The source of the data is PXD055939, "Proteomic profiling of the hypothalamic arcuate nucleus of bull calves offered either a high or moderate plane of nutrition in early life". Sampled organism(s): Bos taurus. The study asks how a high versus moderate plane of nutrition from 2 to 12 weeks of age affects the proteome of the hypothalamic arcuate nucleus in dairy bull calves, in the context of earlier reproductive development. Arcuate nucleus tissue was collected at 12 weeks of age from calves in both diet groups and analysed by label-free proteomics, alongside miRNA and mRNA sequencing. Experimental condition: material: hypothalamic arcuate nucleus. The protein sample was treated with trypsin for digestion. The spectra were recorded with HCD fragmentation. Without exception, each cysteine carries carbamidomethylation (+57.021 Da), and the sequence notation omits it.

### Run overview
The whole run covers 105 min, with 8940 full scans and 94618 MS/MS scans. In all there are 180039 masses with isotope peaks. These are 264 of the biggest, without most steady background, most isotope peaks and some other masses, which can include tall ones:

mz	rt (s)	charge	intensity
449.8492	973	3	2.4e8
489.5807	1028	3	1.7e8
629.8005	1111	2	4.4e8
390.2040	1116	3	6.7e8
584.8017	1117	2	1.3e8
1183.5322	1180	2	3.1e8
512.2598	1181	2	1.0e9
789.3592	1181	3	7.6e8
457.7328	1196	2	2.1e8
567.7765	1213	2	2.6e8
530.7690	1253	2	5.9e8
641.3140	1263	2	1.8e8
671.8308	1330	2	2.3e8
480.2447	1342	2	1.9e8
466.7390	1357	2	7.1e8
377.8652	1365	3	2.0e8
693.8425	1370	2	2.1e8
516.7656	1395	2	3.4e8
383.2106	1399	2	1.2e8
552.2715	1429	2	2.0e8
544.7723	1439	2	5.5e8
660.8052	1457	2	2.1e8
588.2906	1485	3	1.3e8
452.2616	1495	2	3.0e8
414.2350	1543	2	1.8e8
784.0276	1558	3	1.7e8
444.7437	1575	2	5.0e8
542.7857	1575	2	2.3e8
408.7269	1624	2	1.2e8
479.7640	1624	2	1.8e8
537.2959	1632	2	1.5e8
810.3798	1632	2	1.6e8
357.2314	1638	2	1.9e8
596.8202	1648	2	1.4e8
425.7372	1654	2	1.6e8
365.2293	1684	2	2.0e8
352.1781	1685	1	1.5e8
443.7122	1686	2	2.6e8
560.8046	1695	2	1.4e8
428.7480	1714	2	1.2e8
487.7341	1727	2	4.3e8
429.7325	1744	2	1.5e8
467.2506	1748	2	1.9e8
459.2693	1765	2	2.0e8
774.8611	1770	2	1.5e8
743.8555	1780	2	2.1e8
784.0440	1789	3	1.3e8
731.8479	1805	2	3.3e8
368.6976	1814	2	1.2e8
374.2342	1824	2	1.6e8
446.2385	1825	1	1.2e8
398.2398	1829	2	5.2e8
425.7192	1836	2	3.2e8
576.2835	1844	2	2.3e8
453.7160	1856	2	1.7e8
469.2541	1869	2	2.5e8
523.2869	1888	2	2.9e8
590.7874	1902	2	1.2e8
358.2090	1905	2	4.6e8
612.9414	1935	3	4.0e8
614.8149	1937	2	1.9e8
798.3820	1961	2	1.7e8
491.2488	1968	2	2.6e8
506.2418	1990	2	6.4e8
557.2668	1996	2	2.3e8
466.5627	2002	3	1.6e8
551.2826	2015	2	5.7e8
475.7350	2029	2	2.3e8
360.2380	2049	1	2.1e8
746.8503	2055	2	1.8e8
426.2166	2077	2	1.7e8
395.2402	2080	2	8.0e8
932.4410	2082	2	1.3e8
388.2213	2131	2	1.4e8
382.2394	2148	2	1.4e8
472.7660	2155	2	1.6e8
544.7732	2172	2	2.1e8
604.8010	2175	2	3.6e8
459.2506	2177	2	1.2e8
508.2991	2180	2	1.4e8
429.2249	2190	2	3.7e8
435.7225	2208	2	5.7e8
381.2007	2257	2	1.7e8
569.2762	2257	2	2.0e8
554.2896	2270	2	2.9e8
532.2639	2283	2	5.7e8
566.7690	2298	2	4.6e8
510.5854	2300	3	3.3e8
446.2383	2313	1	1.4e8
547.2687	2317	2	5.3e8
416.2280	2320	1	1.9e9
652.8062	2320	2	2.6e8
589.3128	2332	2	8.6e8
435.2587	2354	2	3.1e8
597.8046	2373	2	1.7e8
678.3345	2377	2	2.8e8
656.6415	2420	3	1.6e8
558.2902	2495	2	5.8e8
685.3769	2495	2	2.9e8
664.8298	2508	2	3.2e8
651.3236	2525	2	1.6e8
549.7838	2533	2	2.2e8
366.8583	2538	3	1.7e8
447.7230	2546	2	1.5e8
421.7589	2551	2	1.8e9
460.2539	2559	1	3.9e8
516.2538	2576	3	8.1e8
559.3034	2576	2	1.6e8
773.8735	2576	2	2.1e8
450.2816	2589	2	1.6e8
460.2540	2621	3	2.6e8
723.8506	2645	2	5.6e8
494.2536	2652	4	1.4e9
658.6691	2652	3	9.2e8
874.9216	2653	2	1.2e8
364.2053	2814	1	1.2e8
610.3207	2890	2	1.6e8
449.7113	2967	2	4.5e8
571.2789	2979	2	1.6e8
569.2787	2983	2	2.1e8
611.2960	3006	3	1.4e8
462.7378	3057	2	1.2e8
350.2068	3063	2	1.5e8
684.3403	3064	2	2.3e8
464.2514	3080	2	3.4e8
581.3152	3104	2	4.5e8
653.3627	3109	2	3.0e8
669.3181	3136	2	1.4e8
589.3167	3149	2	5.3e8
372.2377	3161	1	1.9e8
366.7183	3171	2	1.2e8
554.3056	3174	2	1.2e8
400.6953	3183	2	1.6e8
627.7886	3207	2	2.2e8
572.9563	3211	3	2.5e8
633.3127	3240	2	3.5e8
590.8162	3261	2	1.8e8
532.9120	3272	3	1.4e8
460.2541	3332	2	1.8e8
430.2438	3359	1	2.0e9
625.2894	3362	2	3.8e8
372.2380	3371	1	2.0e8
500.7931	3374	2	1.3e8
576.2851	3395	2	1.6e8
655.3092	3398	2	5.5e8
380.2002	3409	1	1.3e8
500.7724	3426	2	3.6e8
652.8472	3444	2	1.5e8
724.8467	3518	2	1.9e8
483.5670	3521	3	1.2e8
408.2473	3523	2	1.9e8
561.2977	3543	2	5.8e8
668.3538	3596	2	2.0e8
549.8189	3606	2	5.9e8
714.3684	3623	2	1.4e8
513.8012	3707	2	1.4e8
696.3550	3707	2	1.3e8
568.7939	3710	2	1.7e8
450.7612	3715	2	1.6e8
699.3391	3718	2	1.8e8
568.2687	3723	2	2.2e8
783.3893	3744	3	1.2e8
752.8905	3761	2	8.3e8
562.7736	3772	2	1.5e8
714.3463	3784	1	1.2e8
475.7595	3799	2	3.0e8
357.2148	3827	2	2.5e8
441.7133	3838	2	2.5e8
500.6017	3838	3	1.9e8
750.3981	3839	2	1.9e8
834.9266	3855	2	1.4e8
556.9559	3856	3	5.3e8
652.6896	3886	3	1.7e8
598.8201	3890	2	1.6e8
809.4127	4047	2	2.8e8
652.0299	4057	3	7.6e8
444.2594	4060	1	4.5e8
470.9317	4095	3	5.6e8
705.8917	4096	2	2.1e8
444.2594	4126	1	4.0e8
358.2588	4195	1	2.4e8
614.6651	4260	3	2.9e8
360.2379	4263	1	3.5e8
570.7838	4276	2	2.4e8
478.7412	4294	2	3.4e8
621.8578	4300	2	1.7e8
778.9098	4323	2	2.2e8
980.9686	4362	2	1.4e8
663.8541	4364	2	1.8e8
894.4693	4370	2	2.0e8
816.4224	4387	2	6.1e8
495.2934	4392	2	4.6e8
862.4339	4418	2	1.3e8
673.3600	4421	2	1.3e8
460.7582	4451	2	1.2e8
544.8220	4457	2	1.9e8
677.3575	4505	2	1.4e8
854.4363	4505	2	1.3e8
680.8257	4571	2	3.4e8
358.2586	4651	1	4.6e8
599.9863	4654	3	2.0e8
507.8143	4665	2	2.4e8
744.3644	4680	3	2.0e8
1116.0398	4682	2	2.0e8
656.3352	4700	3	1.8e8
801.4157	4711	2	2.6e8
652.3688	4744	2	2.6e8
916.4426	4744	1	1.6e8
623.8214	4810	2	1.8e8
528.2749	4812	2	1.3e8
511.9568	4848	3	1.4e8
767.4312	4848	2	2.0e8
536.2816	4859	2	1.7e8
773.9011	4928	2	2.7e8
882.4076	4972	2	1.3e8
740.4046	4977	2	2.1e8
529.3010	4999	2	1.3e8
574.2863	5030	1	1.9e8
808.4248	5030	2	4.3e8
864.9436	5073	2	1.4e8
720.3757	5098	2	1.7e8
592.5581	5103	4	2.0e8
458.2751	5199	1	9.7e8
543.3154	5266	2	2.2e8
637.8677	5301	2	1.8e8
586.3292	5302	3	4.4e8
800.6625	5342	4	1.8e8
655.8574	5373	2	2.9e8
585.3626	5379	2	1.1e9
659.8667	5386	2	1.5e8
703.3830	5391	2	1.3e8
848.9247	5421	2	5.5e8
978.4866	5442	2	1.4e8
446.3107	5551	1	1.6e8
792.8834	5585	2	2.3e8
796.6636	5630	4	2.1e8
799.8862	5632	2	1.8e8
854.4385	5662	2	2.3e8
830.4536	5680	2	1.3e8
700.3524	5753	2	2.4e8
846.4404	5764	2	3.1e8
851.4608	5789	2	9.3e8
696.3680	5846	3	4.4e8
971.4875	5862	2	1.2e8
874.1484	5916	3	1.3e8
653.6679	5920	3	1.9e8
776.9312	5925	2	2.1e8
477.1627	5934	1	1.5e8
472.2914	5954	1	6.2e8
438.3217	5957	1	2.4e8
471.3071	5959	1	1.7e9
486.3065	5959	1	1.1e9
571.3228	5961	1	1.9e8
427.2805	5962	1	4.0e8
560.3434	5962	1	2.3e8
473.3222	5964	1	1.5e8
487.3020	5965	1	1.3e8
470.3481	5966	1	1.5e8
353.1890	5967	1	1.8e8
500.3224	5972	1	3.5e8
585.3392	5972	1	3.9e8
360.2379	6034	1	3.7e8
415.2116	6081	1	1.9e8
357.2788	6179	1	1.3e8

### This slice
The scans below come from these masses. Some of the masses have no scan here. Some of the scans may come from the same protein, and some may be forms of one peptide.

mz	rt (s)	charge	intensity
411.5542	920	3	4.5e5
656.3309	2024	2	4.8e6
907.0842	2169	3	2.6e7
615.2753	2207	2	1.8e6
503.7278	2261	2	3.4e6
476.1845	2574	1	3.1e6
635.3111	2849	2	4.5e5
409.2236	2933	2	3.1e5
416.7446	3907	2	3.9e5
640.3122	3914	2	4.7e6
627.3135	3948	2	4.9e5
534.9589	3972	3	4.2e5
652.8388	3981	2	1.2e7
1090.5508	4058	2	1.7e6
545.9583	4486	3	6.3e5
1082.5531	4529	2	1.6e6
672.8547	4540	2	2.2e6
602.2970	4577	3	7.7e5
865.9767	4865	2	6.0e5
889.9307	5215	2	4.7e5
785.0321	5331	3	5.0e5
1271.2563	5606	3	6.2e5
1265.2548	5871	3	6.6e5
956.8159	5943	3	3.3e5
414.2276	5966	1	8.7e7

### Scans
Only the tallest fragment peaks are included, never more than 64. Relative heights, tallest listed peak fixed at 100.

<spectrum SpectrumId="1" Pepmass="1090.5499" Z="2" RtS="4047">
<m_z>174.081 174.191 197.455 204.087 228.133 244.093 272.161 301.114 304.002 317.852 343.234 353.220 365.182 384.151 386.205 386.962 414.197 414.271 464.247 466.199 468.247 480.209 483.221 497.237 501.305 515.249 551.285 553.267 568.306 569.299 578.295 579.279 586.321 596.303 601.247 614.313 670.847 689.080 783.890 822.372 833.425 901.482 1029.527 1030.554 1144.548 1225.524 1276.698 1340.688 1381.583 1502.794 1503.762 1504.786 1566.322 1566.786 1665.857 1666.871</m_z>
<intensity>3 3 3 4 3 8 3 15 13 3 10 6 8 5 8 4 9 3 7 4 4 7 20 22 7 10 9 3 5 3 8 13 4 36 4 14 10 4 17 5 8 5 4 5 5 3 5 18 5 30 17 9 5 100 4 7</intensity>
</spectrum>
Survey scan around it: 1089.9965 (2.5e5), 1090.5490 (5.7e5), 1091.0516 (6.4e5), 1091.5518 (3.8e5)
Matches:
- DQGLTVPEPVDQGPM[+15.9949]VSAPVK (likely)
- DQGLTVPEPVDQGP[+15.9949]MVSAPVK (long shot)
The fragments leave the site open.
Marked peaks under the best match: b2+ = 244.093, internal GLT = 272.161, b3+ = 301.114, y3+ = 343.234, a4+ = 386.205, b4+ = 414.197, y4+ = 414.271, b5-H2O+ = 497.237, y5+ = 501.305, b5+ = 515.249, a6+ = 586.321, b6-H2O+ = 596.303, b6+ = 614.313, y13++ = 670.847, y15++ = 783.890, y16++ = 833.425, y9+ = 901.482, y10+ = 1029.527, y13-CH4SO+ = 1276.698, y13+ = 1340.688, y15-CH4SO+ = 1502.794, y15+ = 1566.786, y16+ = 1665.857, y16+ iso1 = 1666.871

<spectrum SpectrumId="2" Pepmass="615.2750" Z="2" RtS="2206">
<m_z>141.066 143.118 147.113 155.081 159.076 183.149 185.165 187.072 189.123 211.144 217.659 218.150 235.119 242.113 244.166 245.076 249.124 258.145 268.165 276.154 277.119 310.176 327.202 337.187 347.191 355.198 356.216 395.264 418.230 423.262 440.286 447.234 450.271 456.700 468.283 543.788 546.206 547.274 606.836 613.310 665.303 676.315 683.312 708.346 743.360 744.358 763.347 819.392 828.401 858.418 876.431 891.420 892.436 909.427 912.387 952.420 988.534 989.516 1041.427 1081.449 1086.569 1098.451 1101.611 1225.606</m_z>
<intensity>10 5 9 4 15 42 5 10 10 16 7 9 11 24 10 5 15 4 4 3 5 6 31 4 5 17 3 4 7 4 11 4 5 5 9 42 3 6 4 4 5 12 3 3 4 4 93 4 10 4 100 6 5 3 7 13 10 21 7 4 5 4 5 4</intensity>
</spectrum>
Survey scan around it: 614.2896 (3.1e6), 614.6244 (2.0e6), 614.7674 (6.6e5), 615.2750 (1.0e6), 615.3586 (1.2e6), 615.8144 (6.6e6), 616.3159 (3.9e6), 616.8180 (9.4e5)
Matches:
- PHSPTYNDEGL (likely)
Protein: Ubiquinol-cytochrome c reductase complex assembly factor 1 (UQCC1, A0AAA9RTE2), if the peptide is right
Marked peaks: y2+ = 189.123, b2+ = 235.119, b8++ = 456.700, b6-H2O+ = 665.303, b6+ = 683.312, b8+ = 912.387, b9+ = 1041.427, b10+ = 1098.451

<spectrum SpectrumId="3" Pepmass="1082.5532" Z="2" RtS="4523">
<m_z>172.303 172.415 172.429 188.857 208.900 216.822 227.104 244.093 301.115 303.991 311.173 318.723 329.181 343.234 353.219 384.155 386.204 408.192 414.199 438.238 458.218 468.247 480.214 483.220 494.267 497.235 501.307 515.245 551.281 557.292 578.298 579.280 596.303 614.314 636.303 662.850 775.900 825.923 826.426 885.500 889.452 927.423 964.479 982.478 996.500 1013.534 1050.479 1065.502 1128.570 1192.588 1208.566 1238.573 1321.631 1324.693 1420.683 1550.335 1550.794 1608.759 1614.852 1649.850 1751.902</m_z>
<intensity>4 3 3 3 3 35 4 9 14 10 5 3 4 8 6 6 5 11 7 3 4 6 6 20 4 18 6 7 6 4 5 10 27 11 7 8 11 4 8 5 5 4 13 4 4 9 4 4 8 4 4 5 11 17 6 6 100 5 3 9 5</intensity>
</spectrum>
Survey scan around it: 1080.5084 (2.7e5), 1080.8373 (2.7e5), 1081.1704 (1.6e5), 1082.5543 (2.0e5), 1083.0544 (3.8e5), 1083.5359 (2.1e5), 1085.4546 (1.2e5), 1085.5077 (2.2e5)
Matches:
- DQGLTVPEPVDQGPMVSAPVK (likely)
Marked peaks: internal PE = 227.104, b2+ = 244.093, b3+ = 301.115, y3+ = 343.234, a4+ = 386.204, b4+ = 414.199, b5-H2O+ = 497.235, y5+ = 501.307, b5+ = 515.245, b6-H2O+ = 596.303, b6+ = 614.314, y13++ = 662.850, y15++ = 775.900, y10+ = 1013.534, y11+ = 1128.570, y13+ = 1324.693, y15+ = 1550.794, y16+ = 1649.850

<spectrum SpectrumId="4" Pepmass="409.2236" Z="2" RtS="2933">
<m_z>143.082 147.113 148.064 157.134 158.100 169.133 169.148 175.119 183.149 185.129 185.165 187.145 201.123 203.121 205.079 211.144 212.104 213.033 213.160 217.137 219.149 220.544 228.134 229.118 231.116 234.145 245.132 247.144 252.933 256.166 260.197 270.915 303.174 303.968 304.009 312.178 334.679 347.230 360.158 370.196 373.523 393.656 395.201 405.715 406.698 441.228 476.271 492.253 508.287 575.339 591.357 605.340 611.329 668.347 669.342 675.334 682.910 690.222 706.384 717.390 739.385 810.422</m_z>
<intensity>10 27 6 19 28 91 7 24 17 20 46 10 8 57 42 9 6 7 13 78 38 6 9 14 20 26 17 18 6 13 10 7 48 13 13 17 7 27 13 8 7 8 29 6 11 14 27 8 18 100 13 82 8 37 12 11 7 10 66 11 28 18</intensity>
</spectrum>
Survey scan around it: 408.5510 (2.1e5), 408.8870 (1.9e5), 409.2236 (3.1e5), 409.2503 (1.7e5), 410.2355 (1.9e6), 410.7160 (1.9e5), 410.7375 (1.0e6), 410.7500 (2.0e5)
Matches:
- NLQDSIK (toss-up)
Marked peaks: y1+ = 147.113, b2+ = 228.134, y2+ = 260.197, y3+ = 347.230
Likely interfering peptide: MVLAAAGGLEHR/3 at m/z 408.89, with y1+ = 175.119, b2+ = 231.116, y2+ = 312.178, y5+ = 611.329, y6+ = 668.347, y7+ = 739.385, y8+ = 810.422

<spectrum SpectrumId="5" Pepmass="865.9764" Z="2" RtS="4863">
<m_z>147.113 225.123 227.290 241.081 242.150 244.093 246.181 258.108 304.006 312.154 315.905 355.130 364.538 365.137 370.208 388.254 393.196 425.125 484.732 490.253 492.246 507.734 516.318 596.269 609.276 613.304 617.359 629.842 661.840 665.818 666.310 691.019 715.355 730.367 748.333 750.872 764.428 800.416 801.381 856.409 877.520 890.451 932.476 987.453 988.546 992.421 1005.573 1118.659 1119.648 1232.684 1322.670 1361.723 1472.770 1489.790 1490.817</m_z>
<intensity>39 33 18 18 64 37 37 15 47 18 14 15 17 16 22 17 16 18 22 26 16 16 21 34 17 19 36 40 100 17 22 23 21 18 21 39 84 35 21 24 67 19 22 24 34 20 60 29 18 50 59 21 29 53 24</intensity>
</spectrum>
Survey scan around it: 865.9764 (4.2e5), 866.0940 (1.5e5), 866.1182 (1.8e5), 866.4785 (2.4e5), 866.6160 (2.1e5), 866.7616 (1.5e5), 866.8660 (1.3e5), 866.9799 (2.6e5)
Matches:
- LQQENLQIFTQLQK (near certain)
Protein: Serine/threonine-protein kinase Nek9 (NEK9, F1MM88)
Marked peaks: y1+ = 147.113, b2-NH3+ = 225.123, b2+ = 242.150, internal EN = 244.093, internal QE = 258.108, b3+ = 370.208, y3+ = 388.254, y4+ = 516.318, b5-NH3+ = 596.269, b5+ = 613.304, y5+ = 617.359, y6+ = 764.428, y13-H2O++ = 800.416, y7+ = 877.520, y8-NH3+ = 988.546, y8+ = 1005.573, y9+ = 1118.659, y10+ = 1232.684, y11+ = 1361.723, y12-NH3+ = 1472.770, y12+ = 1489.790

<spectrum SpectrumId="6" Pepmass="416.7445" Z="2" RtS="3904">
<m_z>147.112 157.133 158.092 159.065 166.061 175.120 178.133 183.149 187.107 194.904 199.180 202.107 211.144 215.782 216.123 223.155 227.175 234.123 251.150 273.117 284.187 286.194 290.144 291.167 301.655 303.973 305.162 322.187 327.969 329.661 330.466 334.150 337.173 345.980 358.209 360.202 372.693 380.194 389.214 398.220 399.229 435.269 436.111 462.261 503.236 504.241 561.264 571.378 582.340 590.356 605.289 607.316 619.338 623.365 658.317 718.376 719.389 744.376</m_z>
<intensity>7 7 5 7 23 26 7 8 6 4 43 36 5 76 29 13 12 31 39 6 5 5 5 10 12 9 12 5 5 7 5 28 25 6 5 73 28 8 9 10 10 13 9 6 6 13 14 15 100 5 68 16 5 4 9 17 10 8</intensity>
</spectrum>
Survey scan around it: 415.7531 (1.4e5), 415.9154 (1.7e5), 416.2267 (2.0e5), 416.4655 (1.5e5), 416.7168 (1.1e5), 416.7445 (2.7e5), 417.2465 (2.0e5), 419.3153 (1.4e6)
Matches:
- LHAPPAAR (toss-up)
Protein: Pre T-cell antigen receptor alpha (PTCRA, Q0VCS0), if the peptide is right
Marked peaks: y1-NH3+ = 158.092, y1+ = 175.120, a2+ = 223.155, b2+ = 251.150, b3+ = 322.187, y7++ = 360.202, y6+ = 582.340, y7+ = 719.389

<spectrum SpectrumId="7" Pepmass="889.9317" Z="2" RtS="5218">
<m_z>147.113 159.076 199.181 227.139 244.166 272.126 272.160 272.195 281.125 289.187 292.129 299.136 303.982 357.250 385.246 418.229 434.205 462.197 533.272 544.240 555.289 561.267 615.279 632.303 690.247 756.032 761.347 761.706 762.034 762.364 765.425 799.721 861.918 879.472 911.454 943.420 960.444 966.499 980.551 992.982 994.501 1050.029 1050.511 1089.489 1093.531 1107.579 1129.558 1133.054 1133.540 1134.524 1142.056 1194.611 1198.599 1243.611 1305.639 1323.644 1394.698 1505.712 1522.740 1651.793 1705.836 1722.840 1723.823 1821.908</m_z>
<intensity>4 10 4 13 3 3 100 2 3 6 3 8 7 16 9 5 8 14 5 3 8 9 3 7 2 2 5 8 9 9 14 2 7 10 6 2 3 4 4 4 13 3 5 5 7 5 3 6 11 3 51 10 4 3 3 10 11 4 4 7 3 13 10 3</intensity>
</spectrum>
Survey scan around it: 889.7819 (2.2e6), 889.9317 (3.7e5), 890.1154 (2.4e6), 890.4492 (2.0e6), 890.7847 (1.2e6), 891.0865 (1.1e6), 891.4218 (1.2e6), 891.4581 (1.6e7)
Matches:
- YGAATANYM[+15.9949]EVMSLLK with an M+1 precursor (long shot)
- YGAATANYMEVM[+15.9949]SLLK with an M+1 precursor (long shot)
The fragments leave the site open.
Protein: Glycerol-3-phosphate dehydrogenase, mitochondrial (GPD2, A6QLU1), if the peptide is right
Marked peaks under the best match: y1+ = 147.113, b3+ = 292.129, y8+ = 966.499, y9+ = 1129.558, y10+ = 1243.611

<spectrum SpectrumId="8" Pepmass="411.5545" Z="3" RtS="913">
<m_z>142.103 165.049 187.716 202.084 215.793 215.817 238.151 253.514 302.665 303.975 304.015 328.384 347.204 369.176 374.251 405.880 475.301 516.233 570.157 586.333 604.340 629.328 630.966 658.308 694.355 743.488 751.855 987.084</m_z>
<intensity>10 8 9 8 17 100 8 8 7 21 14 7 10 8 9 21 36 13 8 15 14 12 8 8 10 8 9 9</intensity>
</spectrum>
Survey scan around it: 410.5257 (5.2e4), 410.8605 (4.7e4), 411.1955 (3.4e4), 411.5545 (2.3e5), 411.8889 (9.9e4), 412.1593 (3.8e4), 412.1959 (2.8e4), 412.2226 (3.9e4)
Matches:
- KEEELETARK (very likely)
Protein: Glycerol-3-phosphate dehydrogenase, mitochondrial (GPD2, A6QLU1)
Marked peaks: y4++ = 238.151, b3-H2O+ = 369.176, y3+ = 374.251, precursor-NH3+++ = 405.880, y4+ = 475.301, b4+ = 516.233, y5-H2O+ = 586.333, y5+ = 604.340

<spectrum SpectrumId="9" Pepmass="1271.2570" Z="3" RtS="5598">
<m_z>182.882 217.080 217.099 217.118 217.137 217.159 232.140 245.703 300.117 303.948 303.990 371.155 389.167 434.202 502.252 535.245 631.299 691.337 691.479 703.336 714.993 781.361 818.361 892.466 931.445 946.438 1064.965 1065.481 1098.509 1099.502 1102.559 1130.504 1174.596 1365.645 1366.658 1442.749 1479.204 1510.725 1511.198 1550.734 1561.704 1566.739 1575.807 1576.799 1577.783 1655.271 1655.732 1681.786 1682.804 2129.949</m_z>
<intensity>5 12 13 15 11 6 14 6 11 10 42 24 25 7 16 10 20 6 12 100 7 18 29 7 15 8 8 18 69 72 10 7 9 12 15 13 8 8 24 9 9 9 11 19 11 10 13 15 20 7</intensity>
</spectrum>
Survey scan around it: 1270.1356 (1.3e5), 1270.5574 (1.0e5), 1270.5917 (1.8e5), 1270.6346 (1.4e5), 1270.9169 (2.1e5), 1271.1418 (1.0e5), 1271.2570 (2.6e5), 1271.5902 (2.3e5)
Matches:
- DTTAICQPSAGVHIVMPGYYSPESM[+15.9949]GLLDPATSDGR with an M+2 precursor (likely)
- DTTAICQPSAGVHIVMPGYYSP[+15.9949]ESMGLLDPATSDGR with an M+2 precursor (long shot)
The fragments leave the site open.
Protein: Glycerol-3-phosphate dehydrogenase, mitochondrial (GPD2, A6QLU1)
Marked peaks under the best match: b2+ = 217.080, y2+ = 232.140, b3-H2O+ = 300.117, b4-H2O+ = 371.155, b4+ = 389.167, y4+ = 434.202, b5+ = 502.252, y5+ = 535.245, y7+ = 703.336, y15++ = 781.361, y8+ = 818.361, y9+ = 931.445, y20++ = 1064.965, y21++ = 1130.504, y29++ = 1510.725, b15+ = 1550.734, y15+ = 1561.704, b16+ = 1681.786, b16+ iso1 = 1682.804

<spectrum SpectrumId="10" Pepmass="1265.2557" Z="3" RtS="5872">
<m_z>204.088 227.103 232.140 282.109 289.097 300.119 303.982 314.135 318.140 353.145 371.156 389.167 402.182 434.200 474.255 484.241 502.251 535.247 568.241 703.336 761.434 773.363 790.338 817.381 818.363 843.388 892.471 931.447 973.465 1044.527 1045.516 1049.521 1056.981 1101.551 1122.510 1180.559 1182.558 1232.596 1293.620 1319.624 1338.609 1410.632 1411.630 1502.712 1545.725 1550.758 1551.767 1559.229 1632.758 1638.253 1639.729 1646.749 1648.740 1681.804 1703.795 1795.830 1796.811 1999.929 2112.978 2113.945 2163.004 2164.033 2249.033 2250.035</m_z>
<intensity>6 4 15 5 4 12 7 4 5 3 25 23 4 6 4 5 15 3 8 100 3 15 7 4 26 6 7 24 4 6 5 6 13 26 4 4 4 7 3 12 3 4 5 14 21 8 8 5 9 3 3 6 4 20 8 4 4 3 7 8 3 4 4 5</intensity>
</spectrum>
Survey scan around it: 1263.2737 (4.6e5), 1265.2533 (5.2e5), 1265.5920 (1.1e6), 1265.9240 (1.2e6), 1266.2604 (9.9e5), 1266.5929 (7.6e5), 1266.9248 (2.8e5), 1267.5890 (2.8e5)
Matches:
- DTTAICQPSAGVHIVMPGYYSPESMGLLDPATSDGR (near certain)
Protein: Glycerol-3-phosphate dehydrogenase, mitochondrial (GPD2, A6QLU1)
Marked peaks: internal PE = 227.103, y2+ = 232.140, internal CQ = 289.097, b3-H2O+ = 300.119, internal SPE = 314.135, b4-H2O+ = 371.156, b4+ = 389.167, internal ICQ = 402.182, y4+ = 434.200, a5+ = 474.255, b5-H2O+ = 484.241, b5+ = 502.251, y5+ = 535.247, internal PGYYS = 568.241, y7+ = 703.336, y15++ = 773.363, b7+ = 790.338, y8+ = 818.363, y9+ = 931.447, y10+ = 1044.527, y20++ = 1056.981, y11+ = 1101.551, y21++ = 1122.510, y12+ = 1232.596, y13+ = 1319.624, b13+ = 1338.609, y29++ = 1502.712, y15+ = 1545.725, b15+ = 1550.758, b15+ iso1 = 1551.767, y16+ = 1632.758, y31-NH3++ = 1638.253, y31++ = 1646.749, b16+ = 1681.804, y17+ = 1795.830, b21+ = 2249.033, b21+ iso1 = 2250.035

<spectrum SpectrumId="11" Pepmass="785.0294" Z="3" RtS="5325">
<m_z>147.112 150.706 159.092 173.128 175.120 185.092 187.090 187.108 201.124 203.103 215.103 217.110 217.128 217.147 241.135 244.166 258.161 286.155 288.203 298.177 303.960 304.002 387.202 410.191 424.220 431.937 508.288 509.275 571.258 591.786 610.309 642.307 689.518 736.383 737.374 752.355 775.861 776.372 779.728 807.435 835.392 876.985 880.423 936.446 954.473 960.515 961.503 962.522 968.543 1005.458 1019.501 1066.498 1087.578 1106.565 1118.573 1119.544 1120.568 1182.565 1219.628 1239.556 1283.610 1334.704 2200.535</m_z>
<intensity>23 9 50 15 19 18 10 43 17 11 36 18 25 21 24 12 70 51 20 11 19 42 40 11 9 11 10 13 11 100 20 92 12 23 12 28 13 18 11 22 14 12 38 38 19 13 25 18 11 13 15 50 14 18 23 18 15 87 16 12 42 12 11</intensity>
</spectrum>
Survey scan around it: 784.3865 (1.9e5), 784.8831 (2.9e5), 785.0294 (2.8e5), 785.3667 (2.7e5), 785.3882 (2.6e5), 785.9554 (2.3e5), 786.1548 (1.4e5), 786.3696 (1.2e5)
Matches: unidentified

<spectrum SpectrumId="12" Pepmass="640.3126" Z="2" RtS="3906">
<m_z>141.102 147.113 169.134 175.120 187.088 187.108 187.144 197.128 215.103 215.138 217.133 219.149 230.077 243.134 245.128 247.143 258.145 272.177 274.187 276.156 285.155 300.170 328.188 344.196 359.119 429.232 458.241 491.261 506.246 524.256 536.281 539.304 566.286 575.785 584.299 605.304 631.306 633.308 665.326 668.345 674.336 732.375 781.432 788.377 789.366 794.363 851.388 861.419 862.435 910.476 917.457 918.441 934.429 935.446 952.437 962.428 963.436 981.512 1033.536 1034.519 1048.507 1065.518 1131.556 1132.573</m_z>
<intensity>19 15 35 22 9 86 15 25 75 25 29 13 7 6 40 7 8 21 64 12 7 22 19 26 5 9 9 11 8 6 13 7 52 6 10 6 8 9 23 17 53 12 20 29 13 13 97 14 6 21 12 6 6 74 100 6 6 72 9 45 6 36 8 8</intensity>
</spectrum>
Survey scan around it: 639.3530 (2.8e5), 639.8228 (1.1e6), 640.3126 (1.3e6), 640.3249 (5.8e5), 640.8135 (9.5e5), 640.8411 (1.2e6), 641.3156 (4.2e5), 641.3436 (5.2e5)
Matches:
- DVLTGEEFDVR (near certain)
Protein: Glycerol-3-phosphate dehydrogenase, mitochondrial (GPD2, A6QLU1)
Marked peaks: y1+ = 175.120, a2+ = 187.108, b2+ = 215.103, y2+ = 274.187, b3+ = 328.188, b4+ = 429.232, y9-H2O++ = 524.256, y4+ = 536.281, precursor-H2O++ = 631.306, y5+ = 665.326, y6+ = 794.363, y7+ = 851.388, y8-H2O+ = 934.429, y8+ = 952.437, y9-NH3+ = 1048.507, y9+ = 1065.518
Likely interfering peptide: LWAEIENLHR/2 at m/z 640.84, with b2+ = 300.170, y4+ = 539.304, y5+ = 668.345, y6+ = 781.432, y7+ = 910.476, y8+ = 981.512

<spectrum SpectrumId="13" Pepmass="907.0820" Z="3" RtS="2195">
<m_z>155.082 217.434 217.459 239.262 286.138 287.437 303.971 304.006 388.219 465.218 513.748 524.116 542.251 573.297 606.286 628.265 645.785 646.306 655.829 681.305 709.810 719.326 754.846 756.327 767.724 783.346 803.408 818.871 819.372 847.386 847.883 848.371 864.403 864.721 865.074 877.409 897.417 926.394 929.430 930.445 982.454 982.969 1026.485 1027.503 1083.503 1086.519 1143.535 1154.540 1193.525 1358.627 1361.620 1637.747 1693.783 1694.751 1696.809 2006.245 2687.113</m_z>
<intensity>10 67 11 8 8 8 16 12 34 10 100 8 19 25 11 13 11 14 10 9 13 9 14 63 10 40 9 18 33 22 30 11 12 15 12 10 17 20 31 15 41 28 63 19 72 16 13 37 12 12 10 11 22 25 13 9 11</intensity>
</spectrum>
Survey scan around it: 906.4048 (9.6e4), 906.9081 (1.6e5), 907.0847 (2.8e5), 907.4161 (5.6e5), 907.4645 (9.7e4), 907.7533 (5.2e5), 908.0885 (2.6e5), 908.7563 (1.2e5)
Matches:
- EEPRVPWMEQEGPEYWDRETR (toss-up)
Protein: a variant or close relative of BOLA class I histocompatibility antigen, alpha chain BL3-7 (P13753), if the peptide is right
Marked peaks: y11++ = 719.326, b14++ = 847.883, b9+ = 1154.540, b14+ = 1694.751

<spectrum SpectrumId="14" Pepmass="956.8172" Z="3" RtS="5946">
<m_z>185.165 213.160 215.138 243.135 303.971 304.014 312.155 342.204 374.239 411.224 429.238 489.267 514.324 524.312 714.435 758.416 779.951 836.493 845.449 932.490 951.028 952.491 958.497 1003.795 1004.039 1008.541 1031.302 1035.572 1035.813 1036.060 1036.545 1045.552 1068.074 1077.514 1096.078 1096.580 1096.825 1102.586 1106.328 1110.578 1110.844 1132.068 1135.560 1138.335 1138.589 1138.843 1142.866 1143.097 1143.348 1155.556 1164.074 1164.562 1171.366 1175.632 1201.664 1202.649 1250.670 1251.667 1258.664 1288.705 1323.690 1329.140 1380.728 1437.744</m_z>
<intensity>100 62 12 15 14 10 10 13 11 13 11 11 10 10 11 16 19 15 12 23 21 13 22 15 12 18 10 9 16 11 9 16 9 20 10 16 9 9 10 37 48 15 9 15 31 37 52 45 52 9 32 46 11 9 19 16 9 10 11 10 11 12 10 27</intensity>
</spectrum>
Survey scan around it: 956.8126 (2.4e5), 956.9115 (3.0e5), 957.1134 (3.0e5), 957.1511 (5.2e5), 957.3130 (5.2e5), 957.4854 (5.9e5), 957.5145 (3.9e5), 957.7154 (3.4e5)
Matches:
- VLESIGVQM[+15.9949]DENTLHEILNEVDLNK (very likely)
Protein: Glycerol-3-phosphate dehydrogenase, mitochondrial (GPD2, A6QLU1)
Marked peaks: a2+ = 185.165, b2+ = 213.160, b3+ = 342.204, y3+ = 374.239, b4-H2O+ = 411.224, b4+ = 429.238, y4+ = 489.267, b5-H2O+ = 524.312, y18-NH3++ = 1077.514, b20-H2O++ = 1132.068, y19++ = 1135.560, y20-NH3++ = 1155.556, y20++ = 1164.074, y11+ = 1323.690

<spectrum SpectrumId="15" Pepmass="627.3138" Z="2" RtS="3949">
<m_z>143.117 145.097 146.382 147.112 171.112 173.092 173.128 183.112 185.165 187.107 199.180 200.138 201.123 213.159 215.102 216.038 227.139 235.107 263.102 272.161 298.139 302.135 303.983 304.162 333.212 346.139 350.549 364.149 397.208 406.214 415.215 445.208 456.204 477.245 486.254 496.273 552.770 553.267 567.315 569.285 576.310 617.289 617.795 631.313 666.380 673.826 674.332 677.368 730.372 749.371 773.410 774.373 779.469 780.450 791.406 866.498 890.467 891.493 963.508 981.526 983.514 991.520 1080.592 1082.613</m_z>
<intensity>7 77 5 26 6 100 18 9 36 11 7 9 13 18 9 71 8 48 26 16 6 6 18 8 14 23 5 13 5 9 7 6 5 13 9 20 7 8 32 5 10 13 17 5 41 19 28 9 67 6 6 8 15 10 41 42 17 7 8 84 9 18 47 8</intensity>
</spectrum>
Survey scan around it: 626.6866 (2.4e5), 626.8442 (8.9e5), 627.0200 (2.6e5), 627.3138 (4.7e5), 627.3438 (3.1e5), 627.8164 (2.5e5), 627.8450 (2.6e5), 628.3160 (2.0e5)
Matches:
- DFTVNTVAGAMK (near certain)
Protein: Rho GTPase-activating protein 35 (ARHGAP35, E1B801)
Marked peaks: y1+ = 147.112, a2+ = 235.107, b2+ = 263.102, internal TVA = 272.161, b3-H2O+ = 346.139, b3+ = 364.149, y4+ = 406.214, b4-H2O+ = 445.208, y5+ = 477.245, y10++ = 496.273, y6+ = 576.310, y7+ = 677.368, y8-H2O+ = 773.410, y8-NH3+ = 774.373, y8+ = 791.406, y9+ = 890.467, y10+ = 991.520

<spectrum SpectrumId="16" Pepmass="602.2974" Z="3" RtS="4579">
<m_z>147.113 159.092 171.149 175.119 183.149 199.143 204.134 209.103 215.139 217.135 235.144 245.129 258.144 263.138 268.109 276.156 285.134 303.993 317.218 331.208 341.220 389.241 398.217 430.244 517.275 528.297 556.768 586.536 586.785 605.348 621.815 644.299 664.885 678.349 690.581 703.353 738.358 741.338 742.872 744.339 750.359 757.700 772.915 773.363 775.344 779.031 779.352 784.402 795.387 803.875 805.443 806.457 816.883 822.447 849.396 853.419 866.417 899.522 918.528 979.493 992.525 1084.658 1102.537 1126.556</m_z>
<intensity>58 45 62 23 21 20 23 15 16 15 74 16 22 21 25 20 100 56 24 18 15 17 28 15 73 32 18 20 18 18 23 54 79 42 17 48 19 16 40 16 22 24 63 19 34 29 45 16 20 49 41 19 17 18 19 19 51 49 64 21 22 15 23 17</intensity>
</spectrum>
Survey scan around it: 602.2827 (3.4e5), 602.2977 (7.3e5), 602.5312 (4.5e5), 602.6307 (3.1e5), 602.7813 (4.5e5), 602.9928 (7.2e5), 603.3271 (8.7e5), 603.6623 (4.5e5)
Matches:
- VVNNDHFLYWGEVGR (near certain)
Protein: Rho GTPase-activating protein 35 (ARHGAP35, E1B801)
Marked peaks: imm(W) = 159.092, a2+ = 171.149, y1+ = 175.119, b2+ = 199.143, y3+ = 331.208, internal HFL = 398.217, y5+ = 517.275, y6+ = 703.353, y13++ = 803.875, y7-NH3+ = 849.396, y14++ = 853.419, y7+ = 866.417, y8+ = 979.493, b9+ = 1102.537, y9+ = 1126.556

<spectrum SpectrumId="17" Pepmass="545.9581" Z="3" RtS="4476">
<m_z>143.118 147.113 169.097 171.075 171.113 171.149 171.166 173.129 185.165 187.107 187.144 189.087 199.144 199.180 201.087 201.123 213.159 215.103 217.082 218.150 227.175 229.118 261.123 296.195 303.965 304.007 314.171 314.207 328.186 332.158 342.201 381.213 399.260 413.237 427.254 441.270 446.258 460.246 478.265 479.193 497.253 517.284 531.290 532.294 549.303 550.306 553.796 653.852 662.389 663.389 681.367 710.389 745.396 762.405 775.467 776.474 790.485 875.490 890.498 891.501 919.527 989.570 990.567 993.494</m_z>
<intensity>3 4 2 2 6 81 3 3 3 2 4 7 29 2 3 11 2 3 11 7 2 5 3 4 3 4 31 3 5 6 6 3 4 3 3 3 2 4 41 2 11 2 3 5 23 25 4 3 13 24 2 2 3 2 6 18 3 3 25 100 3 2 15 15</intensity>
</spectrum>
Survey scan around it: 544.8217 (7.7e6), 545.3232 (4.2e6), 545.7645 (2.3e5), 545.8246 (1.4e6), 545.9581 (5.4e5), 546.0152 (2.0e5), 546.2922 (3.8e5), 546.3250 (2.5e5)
Matches:
- SEISLLPSDIDRYK (very likely)
Protein: Glycerol-3-phosphate dehydrogenase, mitochondrial (GPD2, A6QLU1)
Marked peaks: y1+ = 147.113, a2+ = 189.087, b2+ = 217.082, y8++ = 497.253, y9++ = 553.796, y11++ = 653.852, y12++ = 710.389, y8+ = 993.494
Likely interfering peptide: VVDLLAPYAK/2 at m/z 544.82, with b2+ = 199.144, y2+ = 218.150, b3+ = 314.171, y3+ = 381.213, b4+ = 427.254, y4+ = 478.265, y5+ = 549.303, y6+ = 662.389, y7+ = 775.467, y8+ = 890.498, y9+ = 989.570

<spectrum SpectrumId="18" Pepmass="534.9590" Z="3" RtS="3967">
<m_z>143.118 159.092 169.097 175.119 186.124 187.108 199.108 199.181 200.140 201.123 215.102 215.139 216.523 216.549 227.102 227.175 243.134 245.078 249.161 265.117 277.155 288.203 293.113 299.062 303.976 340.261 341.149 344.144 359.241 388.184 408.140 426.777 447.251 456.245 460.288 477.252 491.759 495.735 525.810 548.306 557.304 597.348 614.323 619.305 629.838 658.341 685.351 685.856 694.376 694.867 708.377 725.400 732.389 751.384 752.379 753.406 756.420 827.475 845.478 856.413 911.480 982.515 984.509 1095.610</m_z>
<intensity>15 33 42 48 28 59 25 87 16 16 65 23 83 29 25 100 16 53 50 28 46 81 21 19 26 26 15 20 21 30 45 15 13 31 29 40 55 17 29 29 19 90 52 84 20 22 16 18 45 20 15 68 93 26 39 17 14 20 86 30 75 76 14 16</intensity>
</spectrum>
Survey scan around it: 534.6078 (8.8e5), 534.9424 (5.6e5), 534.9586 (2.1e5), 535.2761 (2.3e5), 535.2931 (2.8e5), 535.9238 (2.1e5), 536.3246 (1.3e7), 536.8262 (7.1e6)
Matches:
- PENLSLVVHGPGDLR (very likely)
Protein: Sorbitol dehydrogenase (SORD, Q58D31)
Marked peaks: y1+ = 175.119, a2+ = 199.108, b2+ = 227.102, y2+ = 288.203, b3+ = 341.149, y5+ = 557.304, y6+ = 614.323, b13++ = 658.341, y7+ = 751.384, b7+ = 753.406

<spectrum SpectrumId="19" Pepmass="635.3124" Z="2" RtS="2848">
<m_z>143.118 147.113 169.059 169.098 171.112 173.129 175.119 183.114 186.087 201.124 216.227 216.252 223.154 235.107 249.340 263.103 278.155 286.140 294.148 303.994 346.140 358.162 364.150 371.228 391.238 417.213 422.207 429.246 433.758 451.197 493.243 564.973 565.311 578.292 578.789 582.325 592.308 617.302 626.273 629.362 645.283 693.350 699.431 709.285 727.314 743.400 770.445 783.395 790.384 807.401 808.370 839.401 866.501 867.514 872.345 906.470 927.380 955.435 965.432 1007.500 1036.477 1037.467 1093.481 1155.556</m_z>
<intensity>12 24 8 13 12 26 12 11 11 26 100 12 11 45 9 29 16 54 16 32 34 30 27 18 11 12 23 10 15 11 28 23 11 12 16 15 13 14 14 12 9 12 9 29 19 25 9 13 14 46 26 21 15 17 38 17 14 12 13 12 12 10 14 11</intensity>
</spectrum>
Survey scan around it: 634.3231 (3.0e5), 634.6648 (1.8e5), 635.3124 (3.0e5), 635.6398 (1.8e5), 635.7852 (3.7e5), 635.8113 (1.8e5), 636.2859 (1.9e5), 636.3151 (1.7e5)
Relative to scan 15, the neutral mass is about 16.00 Da heavier. The peaks in common include that scan's b2+, b3+ and y1+. Shifted by that mass: that scan's y4+ to 422.207, y5+ to 493.243, y6+ to 592.308, y7+ to 693.350, y8+ to 807.401.
Matches:
- DFTVNTVAGAM[+15.9949]K (near certain)
Protein: Rho GTPase-activating protein 35 (ARHGAP35, E1B801)
Marked peaks: y1+ = 147.113, a2+ = 235.107, b2+ = 263.103, y2+ = 294.148, b3-H2O+ = 346.140, b3+ = 364.150, y4+ = 422.207, y5-CH4SO+ = 429.246, y5+ = 493.243, y6+ = 592.308, y7-CH4SO+ = 629.362, y7+ = 693.350, y8-CH4SO+ = 743.400, y8-NH3+ = 790.384, y8+ = 807.401, y9+ = 906.470
Likely interfering peptide: LGDLYEEEM[+15.9949]R/2 at m/z 635.78, with b2+ = 171.112, y1+ = 175.119, b3+ = 286.140, y3+ = 451.197, y5+ = 709.285, y6+ = 872.345

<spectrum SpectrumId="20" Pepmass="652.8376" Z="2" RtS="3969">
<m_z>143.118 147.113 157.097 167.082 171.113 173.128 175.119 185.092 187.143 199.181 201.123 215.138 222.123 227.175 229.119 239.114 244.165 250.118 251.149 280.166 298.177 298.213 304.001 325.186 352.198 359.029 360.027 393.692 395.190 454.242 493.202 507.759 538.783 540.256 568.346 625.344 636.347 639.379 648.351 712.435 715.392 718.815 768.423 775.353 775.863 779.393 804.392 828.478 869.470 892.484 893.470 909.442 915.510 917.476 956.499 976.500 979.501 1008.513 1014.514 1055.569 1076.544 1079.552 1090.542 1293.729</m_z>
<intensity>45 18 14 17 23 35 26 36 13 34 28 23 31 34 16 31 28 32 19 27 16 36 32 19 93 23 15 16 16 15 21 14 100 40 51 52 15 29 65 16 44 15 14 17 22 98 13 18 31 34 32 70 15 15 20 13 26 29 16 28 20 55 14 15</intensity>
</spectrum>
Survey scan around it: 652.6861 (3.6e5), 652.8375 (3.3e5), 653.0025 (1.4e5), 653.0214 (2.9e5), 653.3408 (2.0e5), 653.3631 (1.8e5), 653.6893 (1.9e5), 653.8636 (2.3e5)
Matches:
- IDPSIMGGM[+15.9949]IVR (near certain)
Protein: ATP synthase peripheral stalk subunit OSCP, mitochondrial (ATP5PO, P13621)
Marked peaks: y1+ = 175.119, a2+ = 201.123, b2+ = 229.119, a3+ = 298.177, b4-H2O+ = 395.190, y10++ = 538.783, y6+ = 648.351, y7-CH4SO+ = 715.392, y7+ = 779.393, y8-CH4SO+ = 828.478, y8+ = 892.484, y9-CH4SO+ = 915.510, y9+ = 979.501, y10+ = 1076.544

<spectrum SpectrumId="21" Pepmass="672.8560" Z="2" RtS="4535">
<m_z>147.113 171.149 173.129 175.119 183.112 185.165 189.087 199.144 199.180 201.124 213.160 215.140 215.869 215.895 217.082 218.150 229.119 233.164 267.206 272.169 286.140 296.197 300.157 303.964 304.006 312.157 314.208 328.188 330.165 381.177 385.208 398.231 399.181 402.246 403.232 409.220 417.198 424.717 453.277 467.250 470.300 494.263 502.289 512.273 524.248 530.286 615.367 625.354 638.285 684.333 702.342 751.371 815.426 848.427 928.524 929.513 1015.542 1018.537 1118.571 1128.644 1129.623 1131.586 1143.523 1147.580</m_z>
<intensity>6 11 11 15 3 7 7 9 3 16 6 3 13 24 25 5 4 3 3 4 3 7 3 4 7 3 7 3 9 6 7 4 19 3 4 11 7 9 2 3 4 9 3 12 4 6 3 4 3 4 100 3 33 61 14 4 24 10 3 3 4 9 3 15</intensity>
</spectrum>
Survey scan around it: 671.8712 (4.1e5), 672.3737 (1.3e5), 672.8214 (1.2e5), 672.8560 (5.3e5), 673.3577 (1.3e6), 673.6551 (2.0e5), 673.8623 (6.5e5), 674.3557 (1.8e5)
Matches:
- SEISLLPSDIDR (near certain)
Protein: Glycerol-3-phosphate dehydrogenase, mitochondrial (GPD2, A6QLU1)
Marked peaks: internal IS-CO = 173.129, y1+ = 175.119, internal IS-H2O = 183.112, a2+ = 189.087, internal IS = 201.124, b2+ = 217.082, internal DI = 229.119, internal ISL-H2O = 296.197, b3-H2O+ = 312.157, internal ISL = 314.208, b3+ = 330.165, y3+ = 403.232, b4+ = 417.198, a5+ = 502.289, b5-H2O+ = 512.273, b5+ = 530.286, b6-H2O+ = 625.354, y6-H2O+ = 684.333, y6+ = 702.342, y7+ = 815.426, y9+ = 1015.542

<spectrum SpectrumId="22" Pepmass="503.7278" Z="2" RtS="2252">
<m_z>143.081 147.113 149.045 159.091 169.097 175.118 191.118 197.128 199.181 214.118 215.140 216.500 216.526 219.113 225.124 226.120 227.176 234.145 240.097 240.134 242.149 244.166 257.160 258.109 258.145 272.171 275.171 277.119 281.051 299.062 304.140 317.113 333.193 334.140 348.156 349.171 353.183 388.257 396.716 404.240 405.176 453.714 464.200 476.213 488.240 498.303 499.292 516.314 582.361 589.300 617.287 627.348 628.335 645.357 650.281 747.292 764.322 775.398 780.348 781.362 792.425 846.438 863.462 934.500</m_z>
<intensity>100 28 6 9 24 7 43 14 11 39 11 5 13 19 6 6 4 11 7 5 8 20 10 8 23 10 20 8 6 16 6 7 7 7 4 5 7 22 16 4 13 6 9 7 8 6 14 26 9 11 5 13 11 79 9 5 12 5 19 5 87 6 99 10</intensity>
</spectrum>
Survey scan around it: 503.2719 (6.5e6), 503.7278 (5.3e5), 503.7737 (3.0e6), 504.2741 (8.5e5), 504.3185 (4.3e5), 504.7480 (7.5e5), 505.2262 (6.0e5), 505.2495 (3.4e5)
Matches:
- ELNWDDSK (very likely)
Protein: Glycerol-3-phosphate dehydrogenase, mitochondrial (GPD2, A6QLU1)
Marked peaks: y1+ = 147.113, imm(W) = 159.091, a2+ = 215.140, b2-H2O+ = 225.124, y2+ = 234.145, y3+ = 349.171, y4+ = 464.200, y5+ = 650.281, y6-NH3+ = 747.292, y6+ = 764.322
Likely interfering peptide: AAAFEQLQK/2 at m/z 503.27, with b2+ = 143.081, b3+ = 214.118, y2+ = 275.171, y3+ = 388.257, y4+ = 516.314, y5+ = 645.357, y6+ = 792.425, y7+ = 863.462, y8+ = 934.500

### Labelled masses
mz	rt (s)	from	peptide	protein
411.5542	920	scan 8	KEEELETARK	GPD2
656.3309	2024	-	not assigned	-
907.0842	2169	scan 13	EEPRVPWMEQEGPEYWDRETR (uncertain)	a variant or close relative of BOLA class I histocompatibility antigen, alpha chain BL3-7 (P13753), if the peptide is right
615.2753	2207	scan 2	PHSPTYNDEGL (uncertain)	UQCC1, if the peptide is right
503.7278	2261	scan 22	ELNWDDSK	GPD2
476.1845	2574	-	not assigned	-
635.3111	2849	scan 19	DFTVNTVAGAM[+15.9949]K	ARHGAP35
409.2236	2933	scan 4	NLQDSIK (uncertain)	-
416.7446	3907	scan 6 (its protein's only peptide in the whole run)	LHAPPAAR (only a guess)	PTCRA, if the peptide is right (rests on one peptide)
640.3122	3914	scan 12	DVLTGEEFDVR	GPD2
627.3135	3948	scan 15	DFTVNTVAGAMK	ARHGAP35
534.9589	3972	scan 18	PENLSLVVHGPGDLR	SORD
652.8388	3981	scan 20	IDPSIMGGM[+15.9949]IVR	ATP5PO
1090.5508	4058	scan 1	DQGLTVPEPVDQGPM[+15.9949]VSAPVK (uncertain)	-
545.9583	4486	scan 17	SEISLLPSDIDRYK	GPD2
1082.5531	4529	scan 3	DQGLTVPEPVDQGPMVSAPVK (uncertain)	-
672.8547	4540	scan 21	SEISLLPSDIDR	GPD2
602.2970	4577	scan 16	VVNNDHFLYWGEVGR	ARHGAP35
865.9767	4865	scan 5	LQQENLQIFTQLQK	NEK9
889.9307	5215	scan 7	YGAATANYM[+15.9949]EVMSLLK with an M+1 precursor (only a guess)	GPD2, if the peptide is right
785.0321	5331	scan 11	not assigned	-
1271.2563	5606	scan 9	DTTAICQPSAGVHIVMPGYYSPESM[+15.9949]GLLDPATSDGR with an M+2 precursor (site uncertain)	GPD2
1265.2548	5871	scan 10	DTTAICQPSAGVHIVMPGYYSPESMGLLDPATSDGR	GPD2
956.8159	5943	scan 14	VLESIGVQM[+15.9949]DENTLHEILNEVDLNK	GPD2
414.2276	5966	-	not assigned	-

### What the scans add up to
- Scans 8, 9, 10, 12, 14, 17, 21 and 22: 7 peptides of Glycerol-3-phosphate dehydrogenase, mitochondrial (GPD2, A6QLU1). These scans cover residues 272-282, 304-339, 580-597, 616-629 and 651-675 of its 727 residues. Scan 7 may belong here too.
- Scans 15, 16 and 19: 2 peptides of Rho GTPase-activating protein 35 (ARHGAP35, E1B801). These scans cover residues 67-81 and 1312-1323 of its 1500 residues.